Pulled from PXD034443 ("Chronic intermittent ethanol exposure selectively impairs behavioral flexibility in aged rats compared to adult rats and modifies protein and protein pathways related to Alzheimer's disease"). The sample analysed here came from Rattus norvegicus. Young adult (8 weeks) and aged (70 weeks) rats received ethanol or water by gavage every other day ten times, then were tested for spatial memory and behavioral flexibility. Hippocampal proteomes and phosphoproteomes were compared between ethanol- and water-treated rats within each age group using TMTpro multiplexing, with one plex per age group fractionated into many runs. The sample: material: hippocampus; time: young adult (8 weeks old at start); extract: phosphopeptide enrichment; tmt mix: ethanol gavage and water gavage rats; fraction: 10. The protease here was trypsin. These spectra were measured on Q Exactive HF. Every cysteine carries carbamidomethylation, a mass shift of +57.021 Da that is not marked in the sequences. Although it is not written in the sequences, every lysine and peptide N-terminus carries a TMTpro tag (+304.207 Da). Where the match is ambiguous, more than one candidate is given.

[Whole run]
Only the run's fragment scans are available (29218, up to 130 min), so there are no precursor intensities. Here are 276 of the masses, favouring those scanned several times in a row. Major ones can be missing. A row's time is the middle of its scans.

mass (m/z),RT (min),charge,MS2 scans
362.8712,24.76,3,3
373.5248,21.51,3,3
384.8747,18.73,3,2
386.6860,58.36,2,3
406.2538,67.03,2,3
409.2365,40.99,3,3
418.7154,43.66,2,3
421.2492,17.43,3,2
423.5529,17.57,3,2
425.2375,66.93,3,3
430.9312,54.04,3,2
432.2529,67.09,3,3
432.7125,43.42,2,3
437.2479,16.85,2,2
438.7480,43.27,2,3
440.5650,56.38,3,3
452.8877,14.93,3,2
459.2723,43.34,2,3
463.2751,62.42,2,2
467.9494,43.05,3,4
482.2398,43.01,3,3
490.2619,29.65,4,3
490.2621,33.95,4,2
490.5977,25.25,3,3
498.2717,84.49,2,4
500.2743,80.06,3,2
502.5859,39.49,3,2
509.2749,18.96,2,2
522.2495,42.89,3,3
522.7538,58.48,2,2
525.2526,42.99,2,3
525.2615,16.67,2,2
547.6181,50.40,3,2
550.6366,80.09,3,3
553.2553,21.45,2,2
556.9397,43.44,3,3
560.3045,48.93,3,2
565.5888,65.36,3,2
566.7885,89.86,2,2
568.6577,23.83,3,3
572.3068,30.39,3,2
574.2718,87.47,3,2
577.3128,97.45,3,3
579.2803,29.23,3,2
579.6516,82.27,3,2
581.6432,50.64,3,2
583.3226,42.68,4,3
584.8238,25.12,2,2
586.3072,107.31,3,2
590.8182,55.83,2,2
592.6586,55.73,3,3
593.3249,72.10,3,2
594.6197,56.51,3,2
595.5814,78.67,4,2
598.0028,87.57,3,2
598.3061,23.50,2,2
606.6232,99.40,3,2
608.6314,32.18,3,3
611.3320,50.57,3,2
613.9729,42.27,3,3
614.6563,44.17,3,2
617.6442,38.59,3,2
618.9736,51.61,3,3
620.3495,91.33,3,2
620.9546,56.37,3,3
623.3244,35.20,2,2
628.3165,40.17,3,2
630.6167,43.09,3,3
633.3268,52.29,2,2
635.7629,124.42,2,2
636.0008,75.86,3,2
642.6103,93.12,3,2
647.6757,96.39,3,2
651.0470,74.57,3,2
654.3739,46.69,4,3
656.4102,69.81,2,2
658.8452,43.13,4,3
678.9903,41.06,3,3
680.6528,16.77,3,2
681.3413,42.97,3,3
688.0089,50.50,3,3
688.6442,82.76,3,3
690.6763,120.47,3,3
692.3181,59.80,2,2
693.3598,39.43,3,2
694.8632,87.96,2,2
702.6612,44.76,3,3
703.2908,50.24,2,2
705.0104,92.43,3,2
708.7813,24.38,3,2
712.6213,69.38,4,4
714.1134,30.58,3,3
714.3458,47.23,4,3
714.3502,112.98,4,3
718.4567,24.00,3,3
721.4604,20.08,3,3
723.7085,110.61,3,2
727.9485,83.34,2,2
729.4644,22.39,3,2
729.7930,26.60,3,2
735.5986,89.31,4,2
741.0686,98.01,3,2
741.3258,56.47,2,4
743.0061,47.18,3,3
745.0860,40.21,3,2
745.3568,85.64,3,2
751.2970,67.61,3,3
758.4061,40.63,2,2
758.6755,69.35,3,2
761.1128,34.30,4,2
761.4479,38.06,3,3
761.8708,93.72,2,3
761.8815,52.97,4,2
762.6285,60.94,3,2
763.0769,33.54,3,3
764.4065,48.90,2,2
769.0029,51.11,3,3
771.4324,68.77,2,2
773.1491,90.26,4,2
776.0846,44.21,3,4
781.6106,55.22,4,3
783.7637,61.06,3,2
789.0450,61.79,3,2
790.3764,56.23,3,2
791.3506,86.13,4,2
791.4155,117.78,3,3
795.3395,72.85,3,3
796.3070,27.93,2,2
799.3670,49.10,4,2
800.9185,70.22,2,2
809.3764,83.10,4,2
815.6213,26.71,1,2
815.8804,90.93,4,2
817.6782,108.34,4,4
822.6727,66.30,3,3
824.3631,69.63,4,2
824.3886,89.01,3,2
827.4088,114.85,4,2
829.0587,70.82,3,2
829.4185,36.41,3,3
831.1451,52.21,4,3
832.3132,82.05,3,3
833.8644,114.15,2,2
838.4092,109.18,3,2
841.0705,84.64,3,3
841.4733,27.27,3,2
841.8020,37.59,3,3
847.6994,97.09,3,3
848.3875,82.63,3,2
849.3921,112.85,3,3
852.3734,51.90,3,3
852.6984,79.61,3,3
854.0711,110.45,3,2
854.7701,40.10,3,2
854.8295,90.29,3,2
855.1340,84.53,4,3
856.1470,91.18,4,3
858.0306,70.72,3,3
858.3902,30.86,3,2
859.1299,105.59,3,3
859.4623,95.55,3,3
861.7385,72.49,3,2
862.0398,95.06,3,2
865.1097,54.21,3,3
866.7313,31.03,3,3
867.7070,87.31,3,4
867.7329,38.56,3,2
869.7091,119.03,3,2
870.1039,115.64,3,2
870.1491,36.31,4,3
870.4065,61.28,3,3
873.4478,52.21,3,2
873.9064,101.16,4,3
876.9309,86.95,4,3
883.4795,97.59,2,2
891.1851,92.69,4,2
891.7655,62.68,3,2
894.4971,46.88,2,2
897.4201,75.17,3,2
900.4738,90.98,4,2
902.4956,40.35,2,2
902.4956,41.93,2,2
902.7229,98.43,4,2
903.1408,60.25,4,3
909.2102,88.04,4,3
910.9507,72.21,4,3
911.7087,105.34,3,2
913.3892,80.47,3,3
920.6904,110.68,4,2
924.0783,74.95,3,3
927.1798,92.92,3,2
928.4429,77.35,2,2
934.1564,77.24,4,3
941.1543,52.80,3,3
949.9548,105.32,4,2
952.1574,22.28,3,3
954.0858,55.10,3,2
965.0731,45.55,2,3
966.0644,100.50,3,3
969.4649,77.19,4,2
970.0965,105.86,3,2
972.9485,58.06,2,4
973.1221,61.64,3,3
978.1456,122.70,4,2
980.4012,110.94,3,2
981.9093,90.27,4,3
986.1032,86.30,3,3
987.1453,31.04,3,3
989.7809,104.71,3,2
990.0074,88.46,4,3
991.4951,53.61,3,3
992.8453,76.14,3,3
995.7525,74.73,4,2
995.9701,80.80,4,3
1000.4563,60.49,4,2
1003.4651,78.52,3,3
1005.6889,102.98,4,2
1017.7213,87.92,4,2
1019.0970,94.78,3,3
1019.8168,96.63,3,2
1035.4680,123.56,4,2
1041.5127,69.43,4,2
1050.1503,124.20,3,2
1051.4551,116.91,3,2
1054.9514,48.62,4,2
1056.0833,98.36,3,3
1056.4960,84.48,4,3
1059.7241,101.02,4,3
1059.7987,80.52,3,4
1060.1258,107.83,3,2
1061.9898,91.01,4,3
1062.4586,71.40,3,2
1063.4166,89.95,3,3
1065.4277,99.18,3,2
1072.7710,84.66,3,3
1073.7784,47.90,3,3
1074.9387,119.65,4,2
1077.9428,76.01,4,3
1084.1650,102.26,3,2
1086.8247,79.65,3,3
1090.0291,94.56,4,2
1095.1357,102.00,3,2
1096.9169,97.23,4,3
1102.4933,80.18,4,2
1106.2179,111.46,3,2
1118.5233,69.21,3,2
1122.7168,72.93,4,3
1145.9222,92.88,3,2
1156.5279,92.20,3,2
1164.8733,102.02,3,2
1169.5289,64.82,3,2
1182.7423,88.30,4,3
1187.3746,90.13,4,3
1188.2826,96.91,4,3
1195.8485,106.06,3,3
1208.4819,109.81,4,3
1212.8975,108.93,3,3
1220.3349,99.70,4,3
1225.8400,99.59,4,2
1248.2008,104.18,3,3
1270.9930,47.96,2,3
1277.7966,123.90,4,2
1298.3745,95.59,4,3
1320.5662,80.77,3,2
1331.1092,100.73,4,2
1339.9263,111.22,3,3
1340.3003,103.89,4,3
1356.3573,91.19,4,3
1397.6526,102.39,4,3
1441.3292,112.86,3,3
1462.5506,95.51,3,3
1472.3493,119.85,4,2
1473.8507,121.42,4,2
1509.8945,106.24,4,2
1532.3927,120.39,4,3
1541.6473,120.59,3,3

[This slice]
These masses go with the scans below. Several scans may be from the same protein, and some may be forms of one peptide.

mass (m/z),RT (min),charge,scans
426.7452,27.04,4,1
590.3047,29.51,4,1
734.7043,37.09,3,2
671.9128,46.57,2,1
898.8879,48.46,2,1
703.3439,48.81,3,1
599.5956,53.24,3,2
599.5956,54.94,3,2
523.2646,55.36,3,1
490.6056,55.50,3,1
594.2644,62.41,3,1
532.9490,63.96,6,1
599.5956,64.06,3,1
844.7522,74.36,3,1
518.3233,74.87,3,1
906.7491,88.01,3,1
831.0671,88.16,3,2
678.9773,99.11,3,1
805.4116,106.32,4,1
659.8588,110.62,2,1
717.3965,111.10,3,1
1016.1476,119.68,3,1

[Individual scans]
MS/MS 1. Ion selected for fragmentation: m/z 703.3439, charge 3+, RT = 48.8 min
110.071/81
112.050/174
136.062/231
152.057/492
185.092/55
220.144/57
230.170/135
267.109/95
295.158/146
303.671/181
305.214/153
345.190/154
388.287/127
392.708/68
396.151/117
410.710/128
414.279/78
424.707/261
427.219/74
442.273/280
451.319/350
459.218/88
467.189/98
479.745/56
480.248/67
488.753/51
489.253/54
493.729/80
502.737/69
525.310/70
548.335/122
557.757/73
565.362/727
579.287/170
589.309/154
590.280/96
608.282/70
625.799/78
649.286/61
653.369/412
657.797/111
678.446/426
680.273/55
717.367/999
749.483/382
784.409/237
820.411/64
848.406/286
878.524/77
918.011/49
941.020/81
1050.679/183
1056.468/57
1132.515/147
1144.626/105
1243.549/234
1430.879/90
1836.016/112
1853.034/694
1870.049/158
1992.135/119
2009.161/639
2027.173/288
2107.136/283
Interpretation: HM[Oxidation]QMS[Phospho]SQEALNK
Assignment confidence: 95%
From: Voltage-dependent R-type calcium channel subunit alpha (Cacna1e, A0ABK0L5J5)
Marked peaks: y1 451.32, y2 565.36, y3 678.45, y4 749.48, y5 878.52, b1 442.27, b2 589.31, b2 2+ 295.16, b3 717.37, b4 848.41, b4 2+ 424.71, b8 2+ 680.27, y2-NH3 548.34, b2-CH4SO 525.31, b3-CH4SO 653.37, b4-CH4SO 784.41, b5-H3PO4 2+ 459.22, b6-H3PO4 2+ 502.74, b7-H3PO4 1132.52, a1 414.28, a4 820.41, imm. H 110.07, intact tag 305.21

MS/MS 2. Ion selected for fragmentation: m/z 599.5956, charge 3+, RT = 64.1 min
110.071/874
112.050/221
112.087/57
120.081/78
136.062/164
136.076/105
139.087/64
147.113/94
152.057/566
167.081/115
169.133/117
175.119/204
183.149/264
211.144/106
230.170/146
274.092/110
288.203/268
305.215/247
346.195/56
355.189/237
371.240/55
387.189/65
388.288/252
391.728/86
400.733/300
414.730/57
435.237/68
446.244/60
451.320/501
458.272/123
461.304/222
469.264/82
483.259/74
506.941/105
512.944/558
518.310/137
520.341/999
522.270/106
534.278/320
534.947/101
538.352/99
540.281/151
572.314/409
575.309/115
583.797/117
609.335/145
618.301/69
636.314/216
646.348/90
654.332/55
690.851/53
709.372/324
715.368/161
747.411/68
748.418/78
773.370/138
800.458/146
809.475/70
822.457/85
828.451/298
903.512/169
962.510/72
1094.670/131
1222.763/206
Interpretation: GGSS[Phospho]AS[Phospho]LHNSLM[Oxidation]R
Assignment confidence: 60%
Close rivals: GGS[Phospho]SAS[Phospho]LHNSLM[Oxidation]R (35%)
The fragments leave the site open.
From: Sodium/potassium/calcium exchanger 2 (Slc24a2, O54701)
Marked peaks, taking the likeliest candidate: y1 175.12, y3 435.24, y4 522.27, y5 636.31, y6 773.37, y6 2+ 387.19, y3-CH4SO 371.24, y4-CH4SO 458.27, y5-CH4SO 572.31, y5-H2O 618.30, y6-CH4SO 709.37, y6-CH4SO 2+ 355.19, y7-CH4SO 822.46, b4-H3PO4 575.31, b5-H3PO4 646.35, imm. H 110.07, imm. R-NH3 112.09, intact tag 305.22

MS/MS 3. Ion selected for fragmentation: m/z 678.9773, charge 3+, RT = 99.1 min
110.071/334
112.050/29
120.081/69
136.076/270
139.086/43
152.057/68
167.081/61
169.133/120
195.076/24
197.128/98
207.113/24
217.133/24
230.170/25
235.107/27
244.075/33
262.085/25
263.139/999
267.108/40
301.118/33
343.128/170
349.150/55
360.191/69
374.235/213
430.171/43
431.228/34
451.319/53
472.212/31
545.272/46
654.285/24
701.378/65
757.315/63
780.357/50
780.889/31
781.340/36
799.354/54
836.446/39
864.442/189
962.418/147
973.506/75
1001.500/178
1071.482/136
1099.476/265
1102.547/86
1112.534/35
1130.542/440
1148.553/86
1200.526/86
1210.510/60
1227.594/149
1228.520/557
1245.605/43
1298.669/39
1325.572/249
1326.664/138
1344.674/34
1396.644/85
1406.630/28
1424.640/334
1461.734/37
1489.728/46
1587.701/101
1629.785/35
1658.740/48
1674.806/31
Interpretation: S[Phospho]PTEYHEPVYANPF
Assignment confidence: 75%
From: Palmdelphin (Palmd, Q4KM62), if the peptide is right
Marked peaks: y2 263.14, b1 472.21, b4 799.35, b5 962.42, b6 1099.48, b7 1228.52, b8 1325.57, b9 1424.64, b10 1587.70, b11 1658.74, b4-H3PO4 701.38, b4-H2O 781.34, b5-H3PO4 864.44, b6-H3PO4 1001.50, b7-H3PO4 1130.54, b7-H2O 1210.51, b8-H3PO4 1227.59, b8-H2O 2+ 654.29, b9-H3PO4 1326.66, b9-H2O 1406.63, b10-H3PO4 1489.73, b11-H3PO4 2+ 780.89, b12-H3PO4 1674.81, a6 1071.48, a7 1200.53, a9 1396.64, int. PV-CO 169.13, int. PV 197.13, int. YA-CO 207.11, int. YA 235.11, int. HE 267.11, int. YAN 349.15, int. PVY 360.19, int. EYH 430.17, int. PVYA 431.23, int. PVYAN 545.27, int. PTEYHE 757.32, imm. H 110.07, imm. F 120.08, imm. Y 136.08

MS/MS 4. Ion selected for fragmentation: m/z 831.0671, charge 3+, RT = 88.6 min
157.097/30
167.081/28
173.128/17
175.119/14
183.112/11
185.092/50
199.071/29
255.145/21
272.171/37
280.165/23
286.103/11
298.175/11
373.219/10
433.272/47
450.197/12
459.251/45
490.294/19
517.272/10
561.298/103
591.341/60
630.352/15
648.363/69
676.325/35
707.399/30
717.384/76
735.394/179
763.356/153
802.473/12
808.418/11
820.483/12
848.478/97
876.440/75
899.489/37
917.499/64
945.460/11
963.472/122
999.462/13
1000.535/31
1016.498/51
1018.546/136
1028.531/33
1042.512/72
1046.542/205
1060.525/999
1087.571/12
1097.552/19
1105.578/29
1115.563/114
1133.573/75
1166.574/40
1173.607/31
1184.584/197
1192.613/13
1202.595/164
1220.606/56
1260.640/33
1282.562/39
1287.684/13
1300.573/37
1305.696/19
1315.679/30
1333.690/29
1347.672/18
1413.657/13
Interpretation: QGTGSLS[Phospho]ESSIPSISDTSTPR
Assignment confidence: 98%
From: Voltage-dependent R-type calcium channel subunit alpha (Cacna1e, A0ABK0L5J5)
Marked peaks: y1 175.12, y2 272.17, y3 373.22, y5 561.30, y6 676.33, y7 763.36, y8 876.44, y9 963.47, y10 1060.53, y11 1173.61, y12 1260.64, y13 1347.67, b1 433.27, b2 490.29, b3 591.34, b4 648.36, b5 735.39, b6 848.48, y2-NH3 255.15, y9-H2O 945.46, y10-H2O 1042.51, b4-H2O 630.35, b5-H2O 717.38, b7-H3PO4 917.50, b8-H3PO4 1046.54, b9-H3PO4 1133.57, b10-H3PO4 1220.61, b10-H2O 1300.57, b11-H3PO4 1333.69, b11-H2O 1413.66, a5 707.40, a6 820.48, int. PS-CO 157.10, int. PS-H2O 167.08, int. PS 185.09, int. SIP-H2O 280.17, int. SIP 298.18

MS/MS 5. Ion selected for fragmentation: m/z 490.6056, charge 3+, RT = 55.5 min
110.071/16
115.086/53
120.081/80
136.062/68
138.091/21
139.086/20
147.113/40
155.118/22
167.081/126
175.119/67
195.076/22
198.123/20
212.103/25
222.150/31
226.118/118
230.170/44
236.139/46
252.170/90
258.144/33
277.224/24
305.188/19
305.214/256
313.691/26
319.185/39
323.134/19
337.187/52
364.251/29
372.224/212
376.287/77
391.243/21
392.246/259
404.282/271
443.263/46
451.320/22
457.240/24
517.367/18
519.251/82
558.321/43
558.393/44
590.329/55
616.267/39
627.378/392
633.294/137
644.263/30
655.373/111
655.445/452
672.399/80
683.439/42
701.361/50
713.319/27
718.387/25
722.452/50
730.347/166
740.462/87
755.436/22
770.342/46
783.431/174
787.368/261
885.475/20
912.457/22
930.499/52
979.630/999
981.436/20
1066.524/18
Interpretation: VIS[Dehydrated]PGPNSQER
Assignment confidence: 90%
From: Palmdelphin (Palmd, Q4KM62)
Marked peaks: y1 175.12, y4 519.25, y5 633.29, y6 730.35, y7 787.37, y10 1066.52, b1 404.28, b2 517.37, b4 683.44, b5 740.46, y5-NH3 616.27, y6-NH3 713.32, y7-NH3 770.34, b5-H2O 722.45, a1 376.29, a3 558.39, a4 655.45, int. IS[Dehydrated]PG 337.19, intact tag 305.21

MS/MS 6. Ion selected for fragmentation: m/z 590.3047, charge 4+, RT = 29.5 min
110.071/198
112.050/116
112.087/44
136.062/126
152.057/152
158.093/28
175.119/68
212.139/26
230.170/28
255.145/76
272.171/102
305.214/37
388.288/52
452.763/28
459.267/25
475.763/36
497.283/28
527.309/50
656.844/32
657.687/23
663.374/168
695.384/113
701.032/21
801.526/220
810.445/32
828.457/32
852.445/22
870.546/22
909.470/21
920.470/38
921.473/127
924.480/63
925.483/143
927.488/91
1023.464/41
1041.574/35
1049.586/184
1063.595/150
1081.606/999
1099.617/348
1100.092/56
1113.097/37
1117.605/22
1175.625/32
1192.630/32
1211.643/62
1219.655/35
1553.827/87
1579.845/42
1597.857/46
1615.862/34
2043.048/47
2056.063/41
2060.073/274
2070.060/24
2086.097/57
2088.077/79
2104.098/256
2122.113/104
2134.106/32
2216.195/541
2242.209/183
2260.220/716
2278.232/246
Interpretation: RS[Phospho]N[Deamidated]GLAHTSPTRPTPQPR
Assignment confidence: 70%
From: Palmdelphin (Palmd, Q4KM62), if the peptide is right
Marked peaks: y1 175.12, y2 272.17, y4 497.28, y6 695.38, y9 1049.59, y15 1615.86, y1-NH3 158.09, y2-NH3 255.15, y11-H2O 1219.66, y15-H2O 1597.86, b9-H3PO4 1211.64, b17-H3PO4 2086.10, imm. H 110.07, imm. R-NH3 112.09, intact tag 305.21

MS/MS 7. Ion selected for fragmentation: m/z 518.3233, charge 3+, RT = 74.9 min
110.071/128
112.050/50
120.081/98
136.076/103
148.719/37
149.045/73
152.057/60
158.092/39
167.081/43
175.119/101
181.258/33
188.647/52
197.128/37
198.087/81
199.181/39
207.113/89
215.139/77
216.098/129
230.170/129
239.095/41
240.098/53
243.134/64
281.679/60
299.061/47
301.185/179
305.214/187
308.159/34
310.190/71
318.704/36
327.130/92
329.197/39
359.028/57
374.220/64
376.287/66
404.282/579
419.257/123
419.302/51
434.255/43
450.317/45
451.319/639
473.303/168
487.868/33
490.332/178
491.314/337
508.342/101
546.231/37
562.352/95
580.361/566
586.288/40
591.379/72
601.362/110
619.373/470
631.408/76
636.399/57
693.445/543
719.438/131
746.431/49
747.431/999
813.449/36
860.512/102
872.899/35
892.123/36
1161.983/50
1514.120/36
Interpretation: VSQQILEK
Assignment confidence: 99%
From: Complex I assembly factor ACAD9, mitochondrial (Acad9, B1WC61)
Marked peaks: y1 451.32, y2 580.36, y3 693.45, b1 404.28, b2 491.31, b3 619.37, b4 747.43, b5 860.51, y2-H2O 562.35, y2-H2O 2+ 281.68, b2-H2O 473.30, b3-H2O 601.36, a1 376.29, a3 591.38, a4 719.44, int. SQ-H2O 198.09, int. LE-CO 215.14, int. SQ 216.10, int. LE 243.13, intact tag 305.21

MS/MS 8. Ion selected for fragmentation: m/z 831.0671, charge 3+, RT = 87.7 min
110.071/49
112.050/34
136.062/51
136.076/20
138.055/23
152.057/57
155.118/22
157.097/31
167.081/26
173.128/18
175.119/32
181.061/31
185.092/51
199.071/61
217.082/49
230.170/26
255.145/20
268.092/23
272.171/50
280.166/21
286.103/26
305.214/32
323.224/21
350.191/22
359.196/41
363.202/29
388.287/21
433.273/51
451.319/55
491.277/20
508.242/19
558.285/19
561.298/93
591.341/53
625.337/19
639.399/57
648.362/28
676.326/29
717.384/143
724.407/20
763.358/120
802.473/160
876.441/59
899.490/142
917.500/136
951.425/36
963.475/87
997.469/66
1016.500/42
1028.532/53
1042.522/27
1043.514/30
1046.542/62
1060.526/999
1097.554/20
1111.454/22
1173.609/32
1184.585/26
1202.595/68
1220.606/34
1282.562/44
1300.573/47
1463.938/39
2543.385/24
Same precursor as scan 4. A modification may sit on another residue here, which would move the fragments between the two sites. Recurring here: scan 4's y2, y5, y6, y7, y8, y9, y10 and y11.
Interpretation: QGTGS[Phospho]LSESSIPSISDTSTPR
Assignment confidence: 99%
From: Voltage-dependent R-type calcium channel subunit alpha (Cacna1e, A0ABK0L5J5)
Marked peaks: y1 175.12, y2 272.17, y5 561.30, y6 676.33, y7 763.36, y8 876.44, y9 963.48, y10 1060.53, y11 1173.61, b1 433.27, b3 591.34, b4 648.36, y2-NH3 255.15, y10-H2O 1042.52, b5-H3PO4 717.38, b7-H3PO4 917.50, b7-H2O 997.47, b8-H3PO4 1046.54, b10-H3PO4 1220.61, b10-H2O 1300.57, int. PS-CO 157.10, int. PS-H2O 167.08, int. PS 185.09, int. SE-H2O 199.07, int. SE 217.08, intact tag 305.21

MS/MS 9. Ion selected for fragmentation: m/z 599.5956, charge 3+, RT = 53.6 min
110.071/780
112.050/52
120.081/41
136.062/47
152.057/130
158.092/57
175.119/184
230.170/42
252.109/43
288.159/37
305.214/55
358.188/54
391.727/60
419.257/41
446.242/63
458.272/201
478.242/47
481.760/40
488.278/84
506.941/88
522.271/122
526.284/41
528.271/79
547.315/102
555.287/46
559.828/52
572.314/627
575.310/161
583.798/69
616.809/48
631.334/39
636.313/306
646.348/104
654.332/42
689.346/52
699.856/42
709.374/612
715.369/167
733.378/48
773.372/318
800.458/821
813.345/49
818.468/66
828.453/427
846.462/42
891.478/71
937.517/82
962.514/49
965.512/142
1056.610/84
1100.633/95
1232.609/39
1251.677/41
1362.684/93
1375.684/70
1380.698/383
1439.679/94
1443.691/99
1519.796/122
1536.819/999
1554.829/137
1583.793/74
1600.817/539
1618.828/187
Interpretation: GGS[Phospho]SAS[Phospho]LHNSLM[Oxidation]R
Assignment confidence: 70%
Close rivals: GGSS[Phospho]AS[Phospho]LHNSLM[Oxidation]R (30%)
The fragments leave the site open.
From: Sodium/potassium/calcium exchanger 2 (Slc24a2, O54701)
Marked peaks, taking the likeliest candidate: y1 175.12, y4 522.27, y5 636.31, y6 773.37, b2 419.26, y1-NH3 158.09, y4-CH4SO 458.27, y5-CH4SO 572.31, y6-CH4SO 709.37, y8-H3PO4 2+ 478.24, b3-H3PO4 488.28, b4-H3PO4 575.31, b5-H3PO4 646.35, b6-H3PO4 813.35, imm. H 110.07, intact tag 305.21

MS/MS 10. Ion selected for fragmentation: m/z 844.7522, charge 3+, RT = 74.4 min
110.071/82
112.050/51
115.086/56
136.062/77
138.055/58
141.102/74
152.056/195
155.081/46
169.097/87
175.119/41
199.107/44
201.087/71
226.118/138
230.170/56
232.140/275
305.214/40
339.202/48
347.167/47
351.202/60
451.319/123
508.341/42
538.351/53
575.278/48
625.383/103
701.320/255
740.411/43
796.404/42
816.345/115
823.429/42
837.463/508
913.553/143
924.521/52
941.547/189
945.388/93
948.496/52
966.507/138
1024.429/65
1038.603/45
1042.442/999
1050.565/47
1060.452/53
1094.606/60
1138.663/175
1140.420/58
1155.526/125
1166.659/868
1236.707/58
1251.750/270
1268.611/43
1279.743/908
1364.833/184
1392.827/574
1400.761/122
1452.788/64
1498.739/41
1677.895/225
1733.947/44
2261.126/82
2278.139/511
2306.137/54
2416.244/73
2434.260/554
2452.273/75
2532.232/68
Interpretation: RPQPSAPQLLPEDGS[Phospho]VEDGR
Assignment confidence: 99%
From: Reduced folate transporter (Slc19a1, Q62866)
Marked peaks: y1 175.12, y2 232.14, y3 347.17, y5 575.28, y10 1140.42, b6 941.55, b7 1038.60, b8 1166.66, b9 1279.74, b10 1392.83, b13 1733.95, y7-H3PO4 701.32, y8-H3PO4 816.35, y9-H3PO4 945.39, y10-H3PO4 1042.44, y11-H3PO4 1155.53, y12-H3PO4 1268.61, b6-NH3 924.52, a6 913.55, a8 1138.66, a9 1251.75, a10 1364.83, precursor 2532.23, int. AP-CO 141.10, int. AP 169.10, int. PQ 226.12, int. PQL 339.20, intact tag 305.21

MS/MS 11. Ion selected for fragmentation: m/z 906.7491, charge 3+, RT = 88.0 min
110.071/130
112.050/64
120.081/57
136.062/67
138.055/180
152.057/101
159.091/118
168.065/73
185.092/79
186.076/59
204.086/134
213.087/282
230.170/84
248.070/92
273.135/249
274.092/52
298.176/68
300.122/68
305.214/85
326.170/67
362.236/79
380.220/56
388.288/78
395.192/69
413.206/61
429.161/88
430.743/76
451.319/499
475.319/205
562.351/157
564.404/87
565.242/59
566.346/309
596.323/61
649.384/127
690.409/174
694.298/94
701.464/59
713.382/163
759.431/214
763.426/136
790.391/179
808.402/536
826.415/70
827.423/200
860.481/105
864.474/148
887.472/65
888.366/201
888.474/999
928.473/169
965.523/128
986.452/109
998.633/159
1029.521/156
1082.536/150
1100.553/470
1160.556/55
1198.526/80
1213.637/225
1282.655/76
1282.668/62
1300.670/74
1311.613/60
Interpretation: GISQS[Phospho]EPDLSCMTTNM[Oxidation]DK
Assignment confidence: 99%
From: Voltage-dependent R-type calcium channel subunit alpha (Cacna1e, A0ABK0L5J5)
Marked peaks: y1 451.32, y2 566.35, y3 713.38, y4 827.42, y5 928.47, y6 1029.52, y7 1160.56, b1 362.24, b2 475.32, b3 562.35, b4 690.41, b6 986.45, b8 1198.53, b9 1311.61, y3-CH4SO 649.38, y4-CH4SO 763.43, y5-CH4SO 864.47, y6-CH4SO 965.52, b5-H3PO4 759.43, b6-H3PO4 888.47, b8-H3PO4 1100.55, b9-H3PO4 1213.64, b10-H3PO4 1300.67, int. PD-CO 185.09, int. PD 213.09, int. SC 248.07, int. PDL 326.17, intact tag 305.21

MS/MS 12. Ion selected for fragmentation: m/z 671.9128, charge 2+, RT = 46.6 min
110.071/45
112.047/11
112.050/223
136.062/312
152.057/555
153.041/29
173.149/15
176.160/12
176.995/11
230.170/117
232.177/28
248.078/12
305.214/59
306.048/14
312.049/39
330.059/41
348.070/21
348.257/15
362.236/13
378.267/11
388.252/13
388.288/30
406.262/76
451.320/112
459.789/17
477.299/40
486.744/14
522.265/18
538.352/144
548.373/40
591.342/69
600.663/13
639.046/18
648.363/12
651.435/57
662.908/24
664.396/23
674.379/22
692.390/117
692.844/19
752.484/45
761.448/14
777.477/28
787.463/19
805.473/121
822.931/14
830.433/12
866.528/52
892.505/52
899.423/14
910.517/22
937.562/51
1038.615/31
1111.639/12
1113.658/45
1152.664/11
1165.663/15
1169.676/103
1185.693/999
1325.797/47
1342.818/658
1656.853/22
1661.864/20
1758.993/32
Interpretation: TANTISK
Assignment confidence: 99%
From: Protein kinase C beta type (Prkcb, P68403)
Marked peaks: y1 451.32, y2 538.35, y3 651.44, y4 752.48, y5 866.53, y6 937.56, b1 406.26, b2 477.30, b3 591.34, b4 692.39, b5 805.47, b6 892.51, b4-H2O 674.38, b5-H2O 787.46, a1 378.27, a4 664.40, a5 777.48, precursor-H2O 2+ 662.91, precursor 1342.82, intact tag 305.21

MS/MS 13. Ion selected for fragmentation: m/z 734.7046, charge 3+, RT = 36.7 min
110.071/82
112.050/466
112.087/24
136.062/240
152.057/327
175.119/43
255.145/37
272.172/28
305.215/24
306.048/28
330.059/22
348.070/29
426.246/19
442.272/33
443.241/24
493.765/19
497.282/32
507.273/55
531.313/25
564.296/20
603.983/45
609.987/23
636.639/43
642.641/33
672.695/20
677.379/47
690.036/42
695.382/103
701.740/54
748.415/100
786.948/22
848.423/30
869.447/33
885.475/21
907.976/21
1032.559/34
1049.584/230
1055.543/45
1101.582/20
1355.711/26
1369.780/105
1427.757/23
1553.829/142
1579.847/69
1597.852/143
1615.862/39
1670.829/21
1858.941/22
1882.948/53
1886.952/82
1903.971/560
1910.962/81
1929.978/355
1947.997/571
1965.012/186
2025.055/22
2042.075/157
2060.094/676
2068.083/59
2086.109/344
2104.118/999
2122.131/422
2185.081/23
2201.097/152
Interpretation: SN[Deamidated]GLAHT[Phospho]SPTRPTPQPR
Assignment confidence: 80%
From: Palmdelphin (Palmd, Q4KM62), if the peptide is right
Marked peaks: y1 175.12, y2 272.17, y4 497.28, y6 695.38, y7 2+ 426.25, y9 1049.58, y15 2+ 848.42, b2 507.27, b3 564.30, b4 677.38, b5 748.42, b6 885.48, b6 2+ 443.24, y2-NH3 255.15, y9-NH3 1032.56, y13-H3PO4 1427.76, y15-H3PO4 1597.85, b8-H3PO4 1055.54, imm. H 110.07, imm. R-NH3 112.09, intact tag 305.22

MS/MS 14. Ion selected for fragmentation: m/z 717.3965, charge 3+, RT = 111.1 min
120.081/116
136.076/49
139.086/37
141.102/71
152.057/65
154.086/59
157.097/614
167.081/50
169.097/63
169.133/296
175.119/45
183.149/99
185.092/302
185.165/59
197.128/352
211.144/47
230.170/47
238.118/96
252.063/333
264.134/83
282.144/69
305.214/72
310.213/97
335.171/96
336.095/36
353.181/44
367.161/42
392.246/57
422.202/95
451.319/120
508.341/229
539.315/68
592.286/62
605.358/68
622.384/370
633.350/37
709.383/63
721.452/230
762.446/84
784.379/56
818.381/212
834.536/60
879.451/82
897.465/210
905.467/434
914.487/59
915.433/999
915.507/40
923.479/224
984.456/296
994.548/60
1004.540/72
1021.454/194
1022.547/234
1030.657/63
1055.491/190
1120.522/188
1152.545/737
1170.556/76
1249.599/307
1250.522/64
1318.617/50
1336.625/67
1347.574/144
Interpretation: SFTS[Phospho]VDVPVIVNGK
Assignment confidence: 60%
Close rivals: SFT[Phospho]SVDVPVIVNGK (40%)
The fragments leave the site open.
From: Gamma-adducin (Add3, Q62847)
Marked peaks, taking the likeliest candidate: y1 451.32, y2 508.34, y3 622.38, y4 721.45, y5 834.54, y7 1030.66, b1 392.25, b2 539.32, b6 1021.45, b7 1120.52, y3-NH3 605.36, b4-H3PO4 709.38, b6-H3PO4 923.48, b7-H3PO4 1022.55, int. PVI 310.21, imm. F 120.08, intact tag 305.21

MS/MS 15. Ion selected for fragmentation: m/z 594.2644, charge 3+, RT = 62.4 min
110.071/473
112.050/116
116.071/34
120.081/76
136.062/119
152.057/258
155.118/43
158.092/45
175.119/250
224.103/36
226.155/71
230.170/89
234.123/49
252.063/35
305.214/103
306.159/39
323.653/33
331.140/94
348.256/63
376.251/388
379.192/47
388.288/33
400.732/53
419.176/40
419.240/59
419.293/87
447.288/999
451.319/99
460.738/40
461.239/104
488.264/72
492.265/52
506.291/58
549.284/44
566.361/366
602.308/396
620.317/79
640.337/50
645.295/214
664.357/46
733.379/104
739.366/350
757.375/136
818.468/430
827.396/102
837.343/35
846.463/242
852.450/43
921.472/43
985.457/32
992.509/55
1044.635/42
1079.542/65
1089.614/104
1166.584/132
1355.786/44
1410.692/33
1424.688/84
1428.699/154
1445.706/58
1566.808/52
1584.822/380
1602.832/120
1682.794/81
Interpretation: GGSSAS[Phospho]LHNS[Phospho]LMR
Assignment confidence: 90%
Close rivals: GGSS[Phospho]ASLHNS[Phospho]LMR (5%)
The fragments leave the site open.
From: Sodium/potassium/calcium exchanger 2 (Slc24a2, O54701)
Marked peaks, taking the likeliest candidate: y1 175.12, y2 306.16, y3 419.24, y6 837.34, y6 2+ 419.18, b3 506.29, b5 664.36, y1-NH3 158.09, y4-H3PO4 488.26, y5-H3PO4 602.31, y6-H3PO4 739.37, y7-H3PO4 852.45, b6-H3PO4 733.38, b7-H3PO4 846.46, b8-H3PO4 2+ 492.27, b9-H3PO4 2+ 549.28, imm. H 110.07, intact tag 305.21

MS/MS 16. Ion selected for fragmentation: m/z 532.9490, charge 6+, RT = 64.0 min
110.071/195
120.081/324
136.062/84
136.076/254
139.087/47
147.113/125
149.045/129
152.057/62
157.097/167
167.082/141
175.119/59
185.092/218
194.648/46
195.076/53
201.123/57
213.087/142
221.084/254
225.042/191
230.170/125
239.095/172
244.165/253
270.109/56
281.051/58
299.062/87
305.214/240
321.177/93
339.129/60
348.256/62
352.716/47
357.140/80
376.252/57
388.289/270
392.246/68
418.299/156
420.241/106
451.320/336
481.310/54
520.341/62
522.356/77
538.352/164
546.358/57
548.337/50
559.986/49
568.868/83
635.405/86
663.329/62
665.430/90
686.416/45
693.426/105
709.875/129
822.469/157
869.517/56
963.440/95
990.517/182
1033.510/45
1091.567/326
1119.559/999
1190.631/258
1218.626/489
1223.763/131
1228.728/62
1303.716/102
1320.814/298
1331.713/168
Interpretation: SPDRTEEVLSPDGSPSKS[Phospho]PSK
Assignment confidence: 95%
From: Gamma-adducin (Add3, Q62847)
Marked peaks: y1 451.32, y2 538.35, y3 635.41, b1 392.25, b6 990.52, b7 1119.56, b8 1218.63, b9 1331.71, b10 2+ 709.88, y2-H2O 520.34, y4-H3PO4 2+ 352.72, y5-H3PO4 2+ 568.87, y6-H3PO4 1223.76, y6-H2O 1303.72, y7-H3PO4 1320.81, a7 1091.57, a8 1190.63, int. PDG 270.11, int. SPDG 357.14, intact tag 305.21

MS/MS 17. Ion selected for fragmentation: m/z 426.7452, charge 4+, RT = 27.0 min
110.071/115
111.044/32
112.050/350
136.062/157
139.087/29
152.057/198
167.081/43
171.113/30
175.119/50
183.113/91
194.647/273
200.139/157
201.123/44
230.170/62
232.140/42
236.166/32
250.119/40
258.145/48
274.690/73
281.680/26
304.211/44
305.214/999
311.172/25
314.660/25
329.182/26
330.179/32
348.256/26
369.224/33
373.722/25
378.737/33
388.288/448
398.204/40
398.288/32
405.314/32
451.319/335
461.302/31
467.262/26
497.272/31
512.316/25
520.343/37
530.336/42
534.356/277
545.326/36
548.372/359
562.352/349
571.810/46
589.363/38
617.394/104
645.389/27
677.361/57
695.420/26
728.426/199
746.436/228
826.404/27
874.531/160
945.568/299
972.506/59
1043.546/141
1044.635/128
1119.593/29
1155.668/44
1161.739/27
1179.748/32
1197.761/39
Interpretation: SAVTT[Phospho]VVNPK
Assignment confidence: 50%
Close rivals: SAVT[Phospho]TVVNPK (35%)
The fragments leave the site open.
From: Integrin beta-1 (Itgb1, P49134)
Marked peaks, taking the likeliest candidate: y1 451.32, y2 548.37, y2 2+ 274.69, y7 2+ 571.81, b3 562.35, y7-H3PO4 1044.64, b4-H2O 645.39, b5-H3PO4 746.44, b5-H2O 826.40, b9-H3PO4 1155.67, a3 534.36, int. VNP 311.17, intact tag 305.21

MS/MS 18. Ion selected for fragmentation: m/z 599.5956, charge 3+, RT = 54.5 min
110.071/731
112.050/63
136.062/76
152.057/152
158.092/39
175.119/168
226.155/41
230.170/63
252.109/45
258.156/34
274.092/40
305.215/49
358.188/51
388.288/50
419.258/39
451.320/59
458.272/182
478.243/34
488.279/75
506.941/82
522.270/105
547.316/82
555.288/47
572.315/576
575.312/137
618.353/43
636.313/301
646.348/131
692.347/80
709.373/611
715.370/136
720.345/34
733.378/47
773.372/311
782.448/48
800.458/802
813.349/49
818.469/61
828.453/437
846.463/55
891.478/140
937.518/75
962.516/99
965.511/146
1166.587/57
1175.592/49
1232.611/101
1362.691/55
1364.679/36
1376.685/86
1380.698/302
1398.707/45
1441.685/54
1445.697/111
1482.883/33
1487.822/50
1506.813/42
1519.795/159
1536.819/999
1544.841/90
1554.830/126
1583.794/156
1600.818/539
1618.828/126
Interpretation: GGS[Phospho]SAS[Phospho]LHNSLM[Oxidation]R
Assignment confidence: 70%
Close rivals: GGSS[Phospho]AS[Phospho]LHNSLM[Oxidation]R (30%)
The fragments leave the site open.
From: Sodium/potassium/calcium exchanger 2 (Slc24a2, O54701)
Marked peaks, taking the likeliest candidate: y1 175.12, y4 522.27, y5 636.31, y6 773.37, b2 419.26, y1-NH3 158.09, y2-CH4SO 258.16, y4-CH4SO 458.27, y5-CH4SO 572.32, y6-CH4SO 709.37, y8-H3PO4 2+ 478.24, b3-H3PO4 488.28, b4-H3PO4 575.31, b5-H3PO4 646.35, b6-H3PO4 813.35, imm. H 110.07, intact tag 305.22

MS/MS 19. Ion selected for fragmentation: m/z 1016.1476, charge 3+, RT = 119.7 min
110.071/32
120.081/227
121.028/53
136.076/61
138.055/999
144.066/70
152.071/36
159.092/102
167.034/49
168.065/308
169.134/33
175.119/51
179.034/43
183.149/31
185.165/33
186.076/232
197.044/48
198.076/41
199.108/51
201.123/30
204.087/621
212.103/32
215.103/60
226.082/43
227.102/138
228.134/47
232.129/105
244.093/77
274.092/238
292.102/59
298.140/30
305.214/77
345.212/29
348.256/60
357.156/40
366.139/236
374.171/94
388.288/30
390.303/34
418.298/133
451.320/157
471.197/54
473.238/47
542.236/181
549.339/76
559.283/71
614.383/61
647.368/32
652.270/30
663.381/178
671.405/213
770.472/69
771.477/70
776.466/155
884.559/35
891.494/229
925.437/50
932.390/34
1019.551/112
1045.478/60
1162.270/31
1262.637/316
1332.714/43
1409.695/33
Interpretation: IMNLDQNEFAGFS[Phospho]YTNPEFVINV
Assignment confidence: 40%
Close rivals: IMNLDQNEFAGFSYT[Phospho]NPEFVINV (35%); IMNLDQNEFAGFSY[Phospho]TNPEFVINV (15%)
The fragments leave the site open.
From: Protein kinase C beta type (Prkcb, P68403)
Marked peaks, taking the likeliest candidate: y2 232.13, y3 345.21, b1 418.30, b2 549.34, b3 663.38, b4 776.47, b5 891.49, b6 1019.55, b8 1262.64, b9 1409.70, y2-NH3 215.10, a1 390.30, int. PEF 374.17, int. PEFV 473.24, imm. F 120.08, imm. Y 136.08, intact tag 305.21

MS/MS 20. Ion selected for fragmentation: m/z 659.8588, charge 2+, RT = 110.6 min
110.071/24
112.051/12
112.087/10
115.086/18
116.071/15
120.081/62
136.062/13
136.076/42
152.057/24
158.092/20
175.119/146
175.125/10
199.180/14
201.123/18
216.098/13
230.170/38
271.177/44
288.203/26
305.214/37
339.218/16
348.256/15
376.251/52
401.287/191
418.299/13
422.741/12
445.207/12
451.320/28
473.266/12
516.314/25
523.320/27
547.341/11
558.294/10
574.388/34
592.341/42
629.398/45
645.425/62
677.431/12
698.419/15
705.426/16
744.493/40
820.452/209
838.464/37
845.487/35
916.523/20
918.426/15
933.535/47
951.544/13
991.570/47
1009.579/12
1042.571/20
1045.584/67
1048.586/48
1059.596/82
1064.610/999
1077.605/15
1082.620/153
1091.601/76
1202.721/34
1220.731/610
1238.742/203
Interpretation: AFS[Phospho]IDIIR
Assignment confidence: 99%
From: Microtubule-actin cross-linking factor 1 (Macf1, D3ZHV2)
Marked peaks: y1 175.12, y2 288.20, y3 401.29, y4 516.31, y5 629.40, b1 376.25, b2 523.32, b5 918.43, y1-NH3 158.09, y2-NH3 271.18, y6-H3PO4 698.42, y7-H3PO4 845.49, b3-H3PO4 592.34, b4-H3PO4 705.43, b5-H3PO4 820.45, b6-H3PO4 933.54, a1 348.26, imm. R-NH3 112.09, imm. F 120.08, intact tag 305.21

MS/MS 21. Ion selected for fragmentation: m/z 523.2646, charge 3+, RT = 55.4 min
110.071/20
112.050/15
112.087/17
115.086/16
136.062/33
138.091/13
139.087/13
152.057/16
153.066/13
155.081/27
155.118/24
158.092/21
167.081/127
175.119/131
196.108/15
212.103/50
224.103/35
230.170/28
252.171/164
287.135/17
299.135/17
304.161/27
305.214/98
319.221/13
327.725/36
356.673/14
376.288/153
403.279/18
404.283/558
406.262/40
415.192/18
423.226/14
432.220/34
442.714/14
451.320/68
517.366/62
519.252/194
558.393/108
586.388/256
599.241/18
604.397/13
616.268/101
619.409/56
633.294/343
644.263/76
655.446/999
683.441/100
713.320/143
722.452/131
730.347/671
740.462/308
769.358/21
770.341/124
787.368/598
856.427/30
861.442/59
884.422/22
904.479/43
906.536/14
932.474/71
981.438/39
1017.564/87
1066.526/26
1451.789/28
Compared with scan 5, this peptide measures about 97.98 Da heavier. Shared peaks include scan 5's b1, b2, y1, y4, y5, y6 and y7.
Interpretation: VIS[Phospho]PGPNSQER
Assignment confidence: 99%
From: Palmdelphin (Palmd, Q4KM62)
Marked peaks: y1 175.12, y2 304.16, y3 432.22, y4 519.25, y5 633.29, y6 730.35, y7 787.37, y8 884.42, y8 2+ 442.71, b1 404.28, b2 517.37, y1-NH3 158.09, y2-NH3 287.14, y3-NH3 415.19, y5-NH3 616.27, y6-NH3 713.32, y6-H2O 2+ 356.67, y7-H2O 769.36, y7-NH3 770.34, y10-H3PO4 1066.53, b3-H3PO4 586.39, b4-H3PO4 683.44, b5-H3PO4 740.46, a1 376.29, int. PG 155.08, int. PN 212.10, int. PNS 299.14, imm. R-NH3 112.09, intact tag 305.21

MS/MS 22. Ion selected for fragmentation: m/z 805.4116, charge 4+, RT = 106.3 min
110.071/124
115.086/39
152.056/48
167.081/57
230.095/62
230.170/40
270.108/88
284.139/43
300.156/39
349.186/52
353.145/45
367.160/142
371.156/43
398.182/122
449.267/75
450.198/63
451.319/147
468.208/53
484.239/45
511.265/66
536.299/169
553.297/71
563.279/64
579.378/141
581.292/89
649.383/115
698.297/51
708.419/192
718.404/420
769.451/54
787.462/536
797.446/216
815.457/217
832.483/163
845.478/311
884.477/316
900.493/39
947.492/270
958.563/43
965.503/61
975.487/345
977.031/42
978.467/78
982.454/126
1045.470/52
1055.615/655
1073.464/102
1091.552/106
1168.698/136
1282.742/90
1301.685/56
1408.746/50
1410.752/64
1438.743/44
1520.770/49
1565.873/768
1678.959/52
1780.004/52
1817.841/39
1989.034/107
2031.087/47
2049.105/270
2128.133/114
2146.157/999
Interpretation: SGSLS[Phospho]PCPPGDTLPWNLPLHEQK
Assignment confidence: 99%
From: Microtubule-actin cross-linking factor 1 (Macf1, D3ZHV2)
Marked peaks: y1 451.32, y2 579.38, y3 708.42, y4 845.48, y5 958.56, y6 1055.62, y7 1168.70, y8 1282.74, y10 1565.87, y11 1678.96, y12 1780.00, y15 2049.11, y16 2146.16, b2 449.27, b3 536.30, b4 649.38, b7 1073.46, y15-H2O 2031.09, y16-H2O 2128.13, b5-H3PO4 718.40, b6-H3PO4 815.46, b7-H3PO4 975.49, a7 1045.47, int. PGD 270.11, int. PW 284.14, int. PPGD 367.16, int. PGDT 371.16, int. PWN 398.18, int. PPGDT 468.21, int. PGDTL 484.24, int. LPWN 511.27, int. PPGDTL 581.29, imm. H 110.07

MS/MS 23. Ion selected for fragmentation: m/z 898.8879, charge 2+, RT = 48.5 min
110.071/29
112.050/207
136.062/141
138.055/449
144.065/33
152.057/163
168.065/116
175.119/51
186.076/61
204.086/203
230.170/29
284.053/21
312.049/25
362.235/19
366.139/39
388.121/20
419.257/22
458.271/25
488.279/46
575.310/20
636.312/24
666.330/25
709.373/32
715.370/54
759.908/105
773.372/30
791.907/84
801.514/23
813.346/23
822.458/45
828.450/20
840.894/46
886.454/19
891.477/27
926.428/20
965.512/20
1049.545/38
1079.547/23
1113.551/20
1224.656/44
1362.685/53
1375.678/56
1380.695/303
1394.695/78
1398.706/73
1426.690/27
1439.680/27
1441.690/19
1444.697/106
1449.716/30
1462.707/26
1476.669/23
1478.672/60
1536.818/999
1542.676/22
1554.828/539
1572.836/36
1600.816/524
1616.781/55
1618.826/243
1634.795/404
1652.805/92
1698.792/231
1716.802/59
Interpretation: GGS[Phospho]SAS[Phospho]LHNSLM[Oxidation]R
Assignment confidence: 85%
From: Sodium/potassium/calcium exchanger 2 (Slc24a2, O54701)
Marked peaks: y1 175.12, y5 636.31, y6 773.37, y7 886.45, b1 362.24, b2 419.26, y4-CH4SO 458.27, y6-CH4SO 709.37, y7-CH4SO 822.46, y10-H3PO4 1113.55, b3-H3PO4 488.28, b4-H3PO4 575.31, b6-H3PO4 813.35, b7-H3PO4 926.43, imm. H 110.07

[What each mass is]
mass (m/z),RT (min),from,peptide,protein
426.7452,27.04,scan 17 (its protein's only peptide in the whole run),SAVTT[Phospho]VVNPK (site uncertain),Itgb1 (rests on one peptide)
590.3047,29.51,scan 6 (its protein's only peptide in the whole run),RS[Phospho]N[Deamidated]GLAHTSPTRPTPQPR (uncertain),"Palmd, if the peptide is right (rests on one peptide)"
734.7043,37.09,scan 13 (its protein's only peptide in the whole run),SN[Deamidated]GLAHT[Phospho]SPTRPTPQPR (uncertain),"Palmd, if the peptide is right (rests on one peptide)"
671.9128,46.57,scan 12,TANTISK,Prkcb
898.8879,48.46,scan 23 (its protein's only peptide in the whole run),GGS[Phospho]SAS[Phospho]LHNSLM[Oxidation]R,Slc24a2 (rests on one peptide)
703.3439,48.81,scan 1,HM[Oxidation]QMS[Phospho]SQEALNK,Cacna1e
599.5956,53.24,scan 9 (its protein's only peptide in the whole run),GGS[Phospho]SAS[Phospho]LHNSLM[Oxidation]R (site uncertain),Slc24a2 (rests on one peptide)
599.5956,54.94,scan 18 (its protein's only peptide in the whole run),GGS[Phospho]SAS[Phospho]LHNSLM[Oxidation]R (site uncertain),Slc24a2 (rests on one peptide)
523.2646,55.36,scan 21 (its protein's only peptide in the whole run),VIS[Phospho]PGPNSQER,Palmd (rests on one peptide)
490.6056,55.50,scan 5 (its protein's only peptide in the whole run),VIS[Dehydrated]PGPNSQER,Palmd (rests on one peptide)
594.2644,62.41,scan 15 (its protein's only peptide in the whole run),GGSSAS[Phospho]LHNS[Phospho]LMR (site uncertain),Slc24a2 (rests on one peptide)
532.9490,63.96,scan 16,SPDRTEEVLSPDGSPSKS[Phospho]PSK,Add3
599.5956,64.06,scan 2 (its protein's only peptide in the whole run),GGSS[Phospho]AS[Phospho]LHNSLM[Oxidation]R (site uncertain),Slc24a2 (rests on one peptide)
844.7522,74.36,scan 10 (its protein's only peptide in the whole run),RPQPSAPQLLPEDGS[Phospho]VEDGR,Slc19a1 (rests on one peptide)
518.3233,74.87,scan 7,VSQQILEK,Acad9
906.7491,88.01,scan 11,GISQS[Phospho]EPDLSCMTTNM[Oxidation]DK,Cacna1e
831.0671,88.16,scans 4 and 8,QGTGS[Phospho]LSESSIPSISDTSTPR,Cacna1e
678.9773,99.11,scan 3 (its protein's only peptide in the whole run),S[Phospho]PTEYHEPVYANPF (uncertain),"Palmd, if the peptide is right (rests on one peptide)"
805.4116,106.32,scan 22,SGSLS[Phospho]PCPPGDTLPWNLPLHEQK,Macf1
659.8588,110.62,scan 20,AFS[Phospho]IDIIR,Macf1
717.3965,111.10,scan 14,SFTS[Phospho]VDVPVIVNGK (site uncertain),Add3
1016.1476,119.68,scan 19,IMNLDQNEFAGFS[Phospho]YTNPEFVINV (site uncertain),Prkcb

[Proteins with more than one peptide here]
- Scans 1, 4, 8 and 11: 3 peptides of Voltage-dependent R-type calcium channel subunit alpha (Cacna1e, A0ABK0L5J5). These scans cover residues 916-927, 1174-1191 and 2262-2282 of its 2442 residues.
- Scans 12 and 19: 2 peptides of Protein kinase C beta type (Prkcb, P68403). These scans cover residues 321-327 and 649-671 of its 671 residues.
- Scans 14 and 16: 2 peptides of Gamma-adducin (Add3, Q62847). These scans cover residues 618-631 and 663-683 of its 705 residues.
- Scans 20 and 22: 2 peptides of Microtubule-actin cross-linking factor 1 (Macf1, D3ZHV2). These scans cover residues 31-53 and 3758-3765 of its 5430 residues.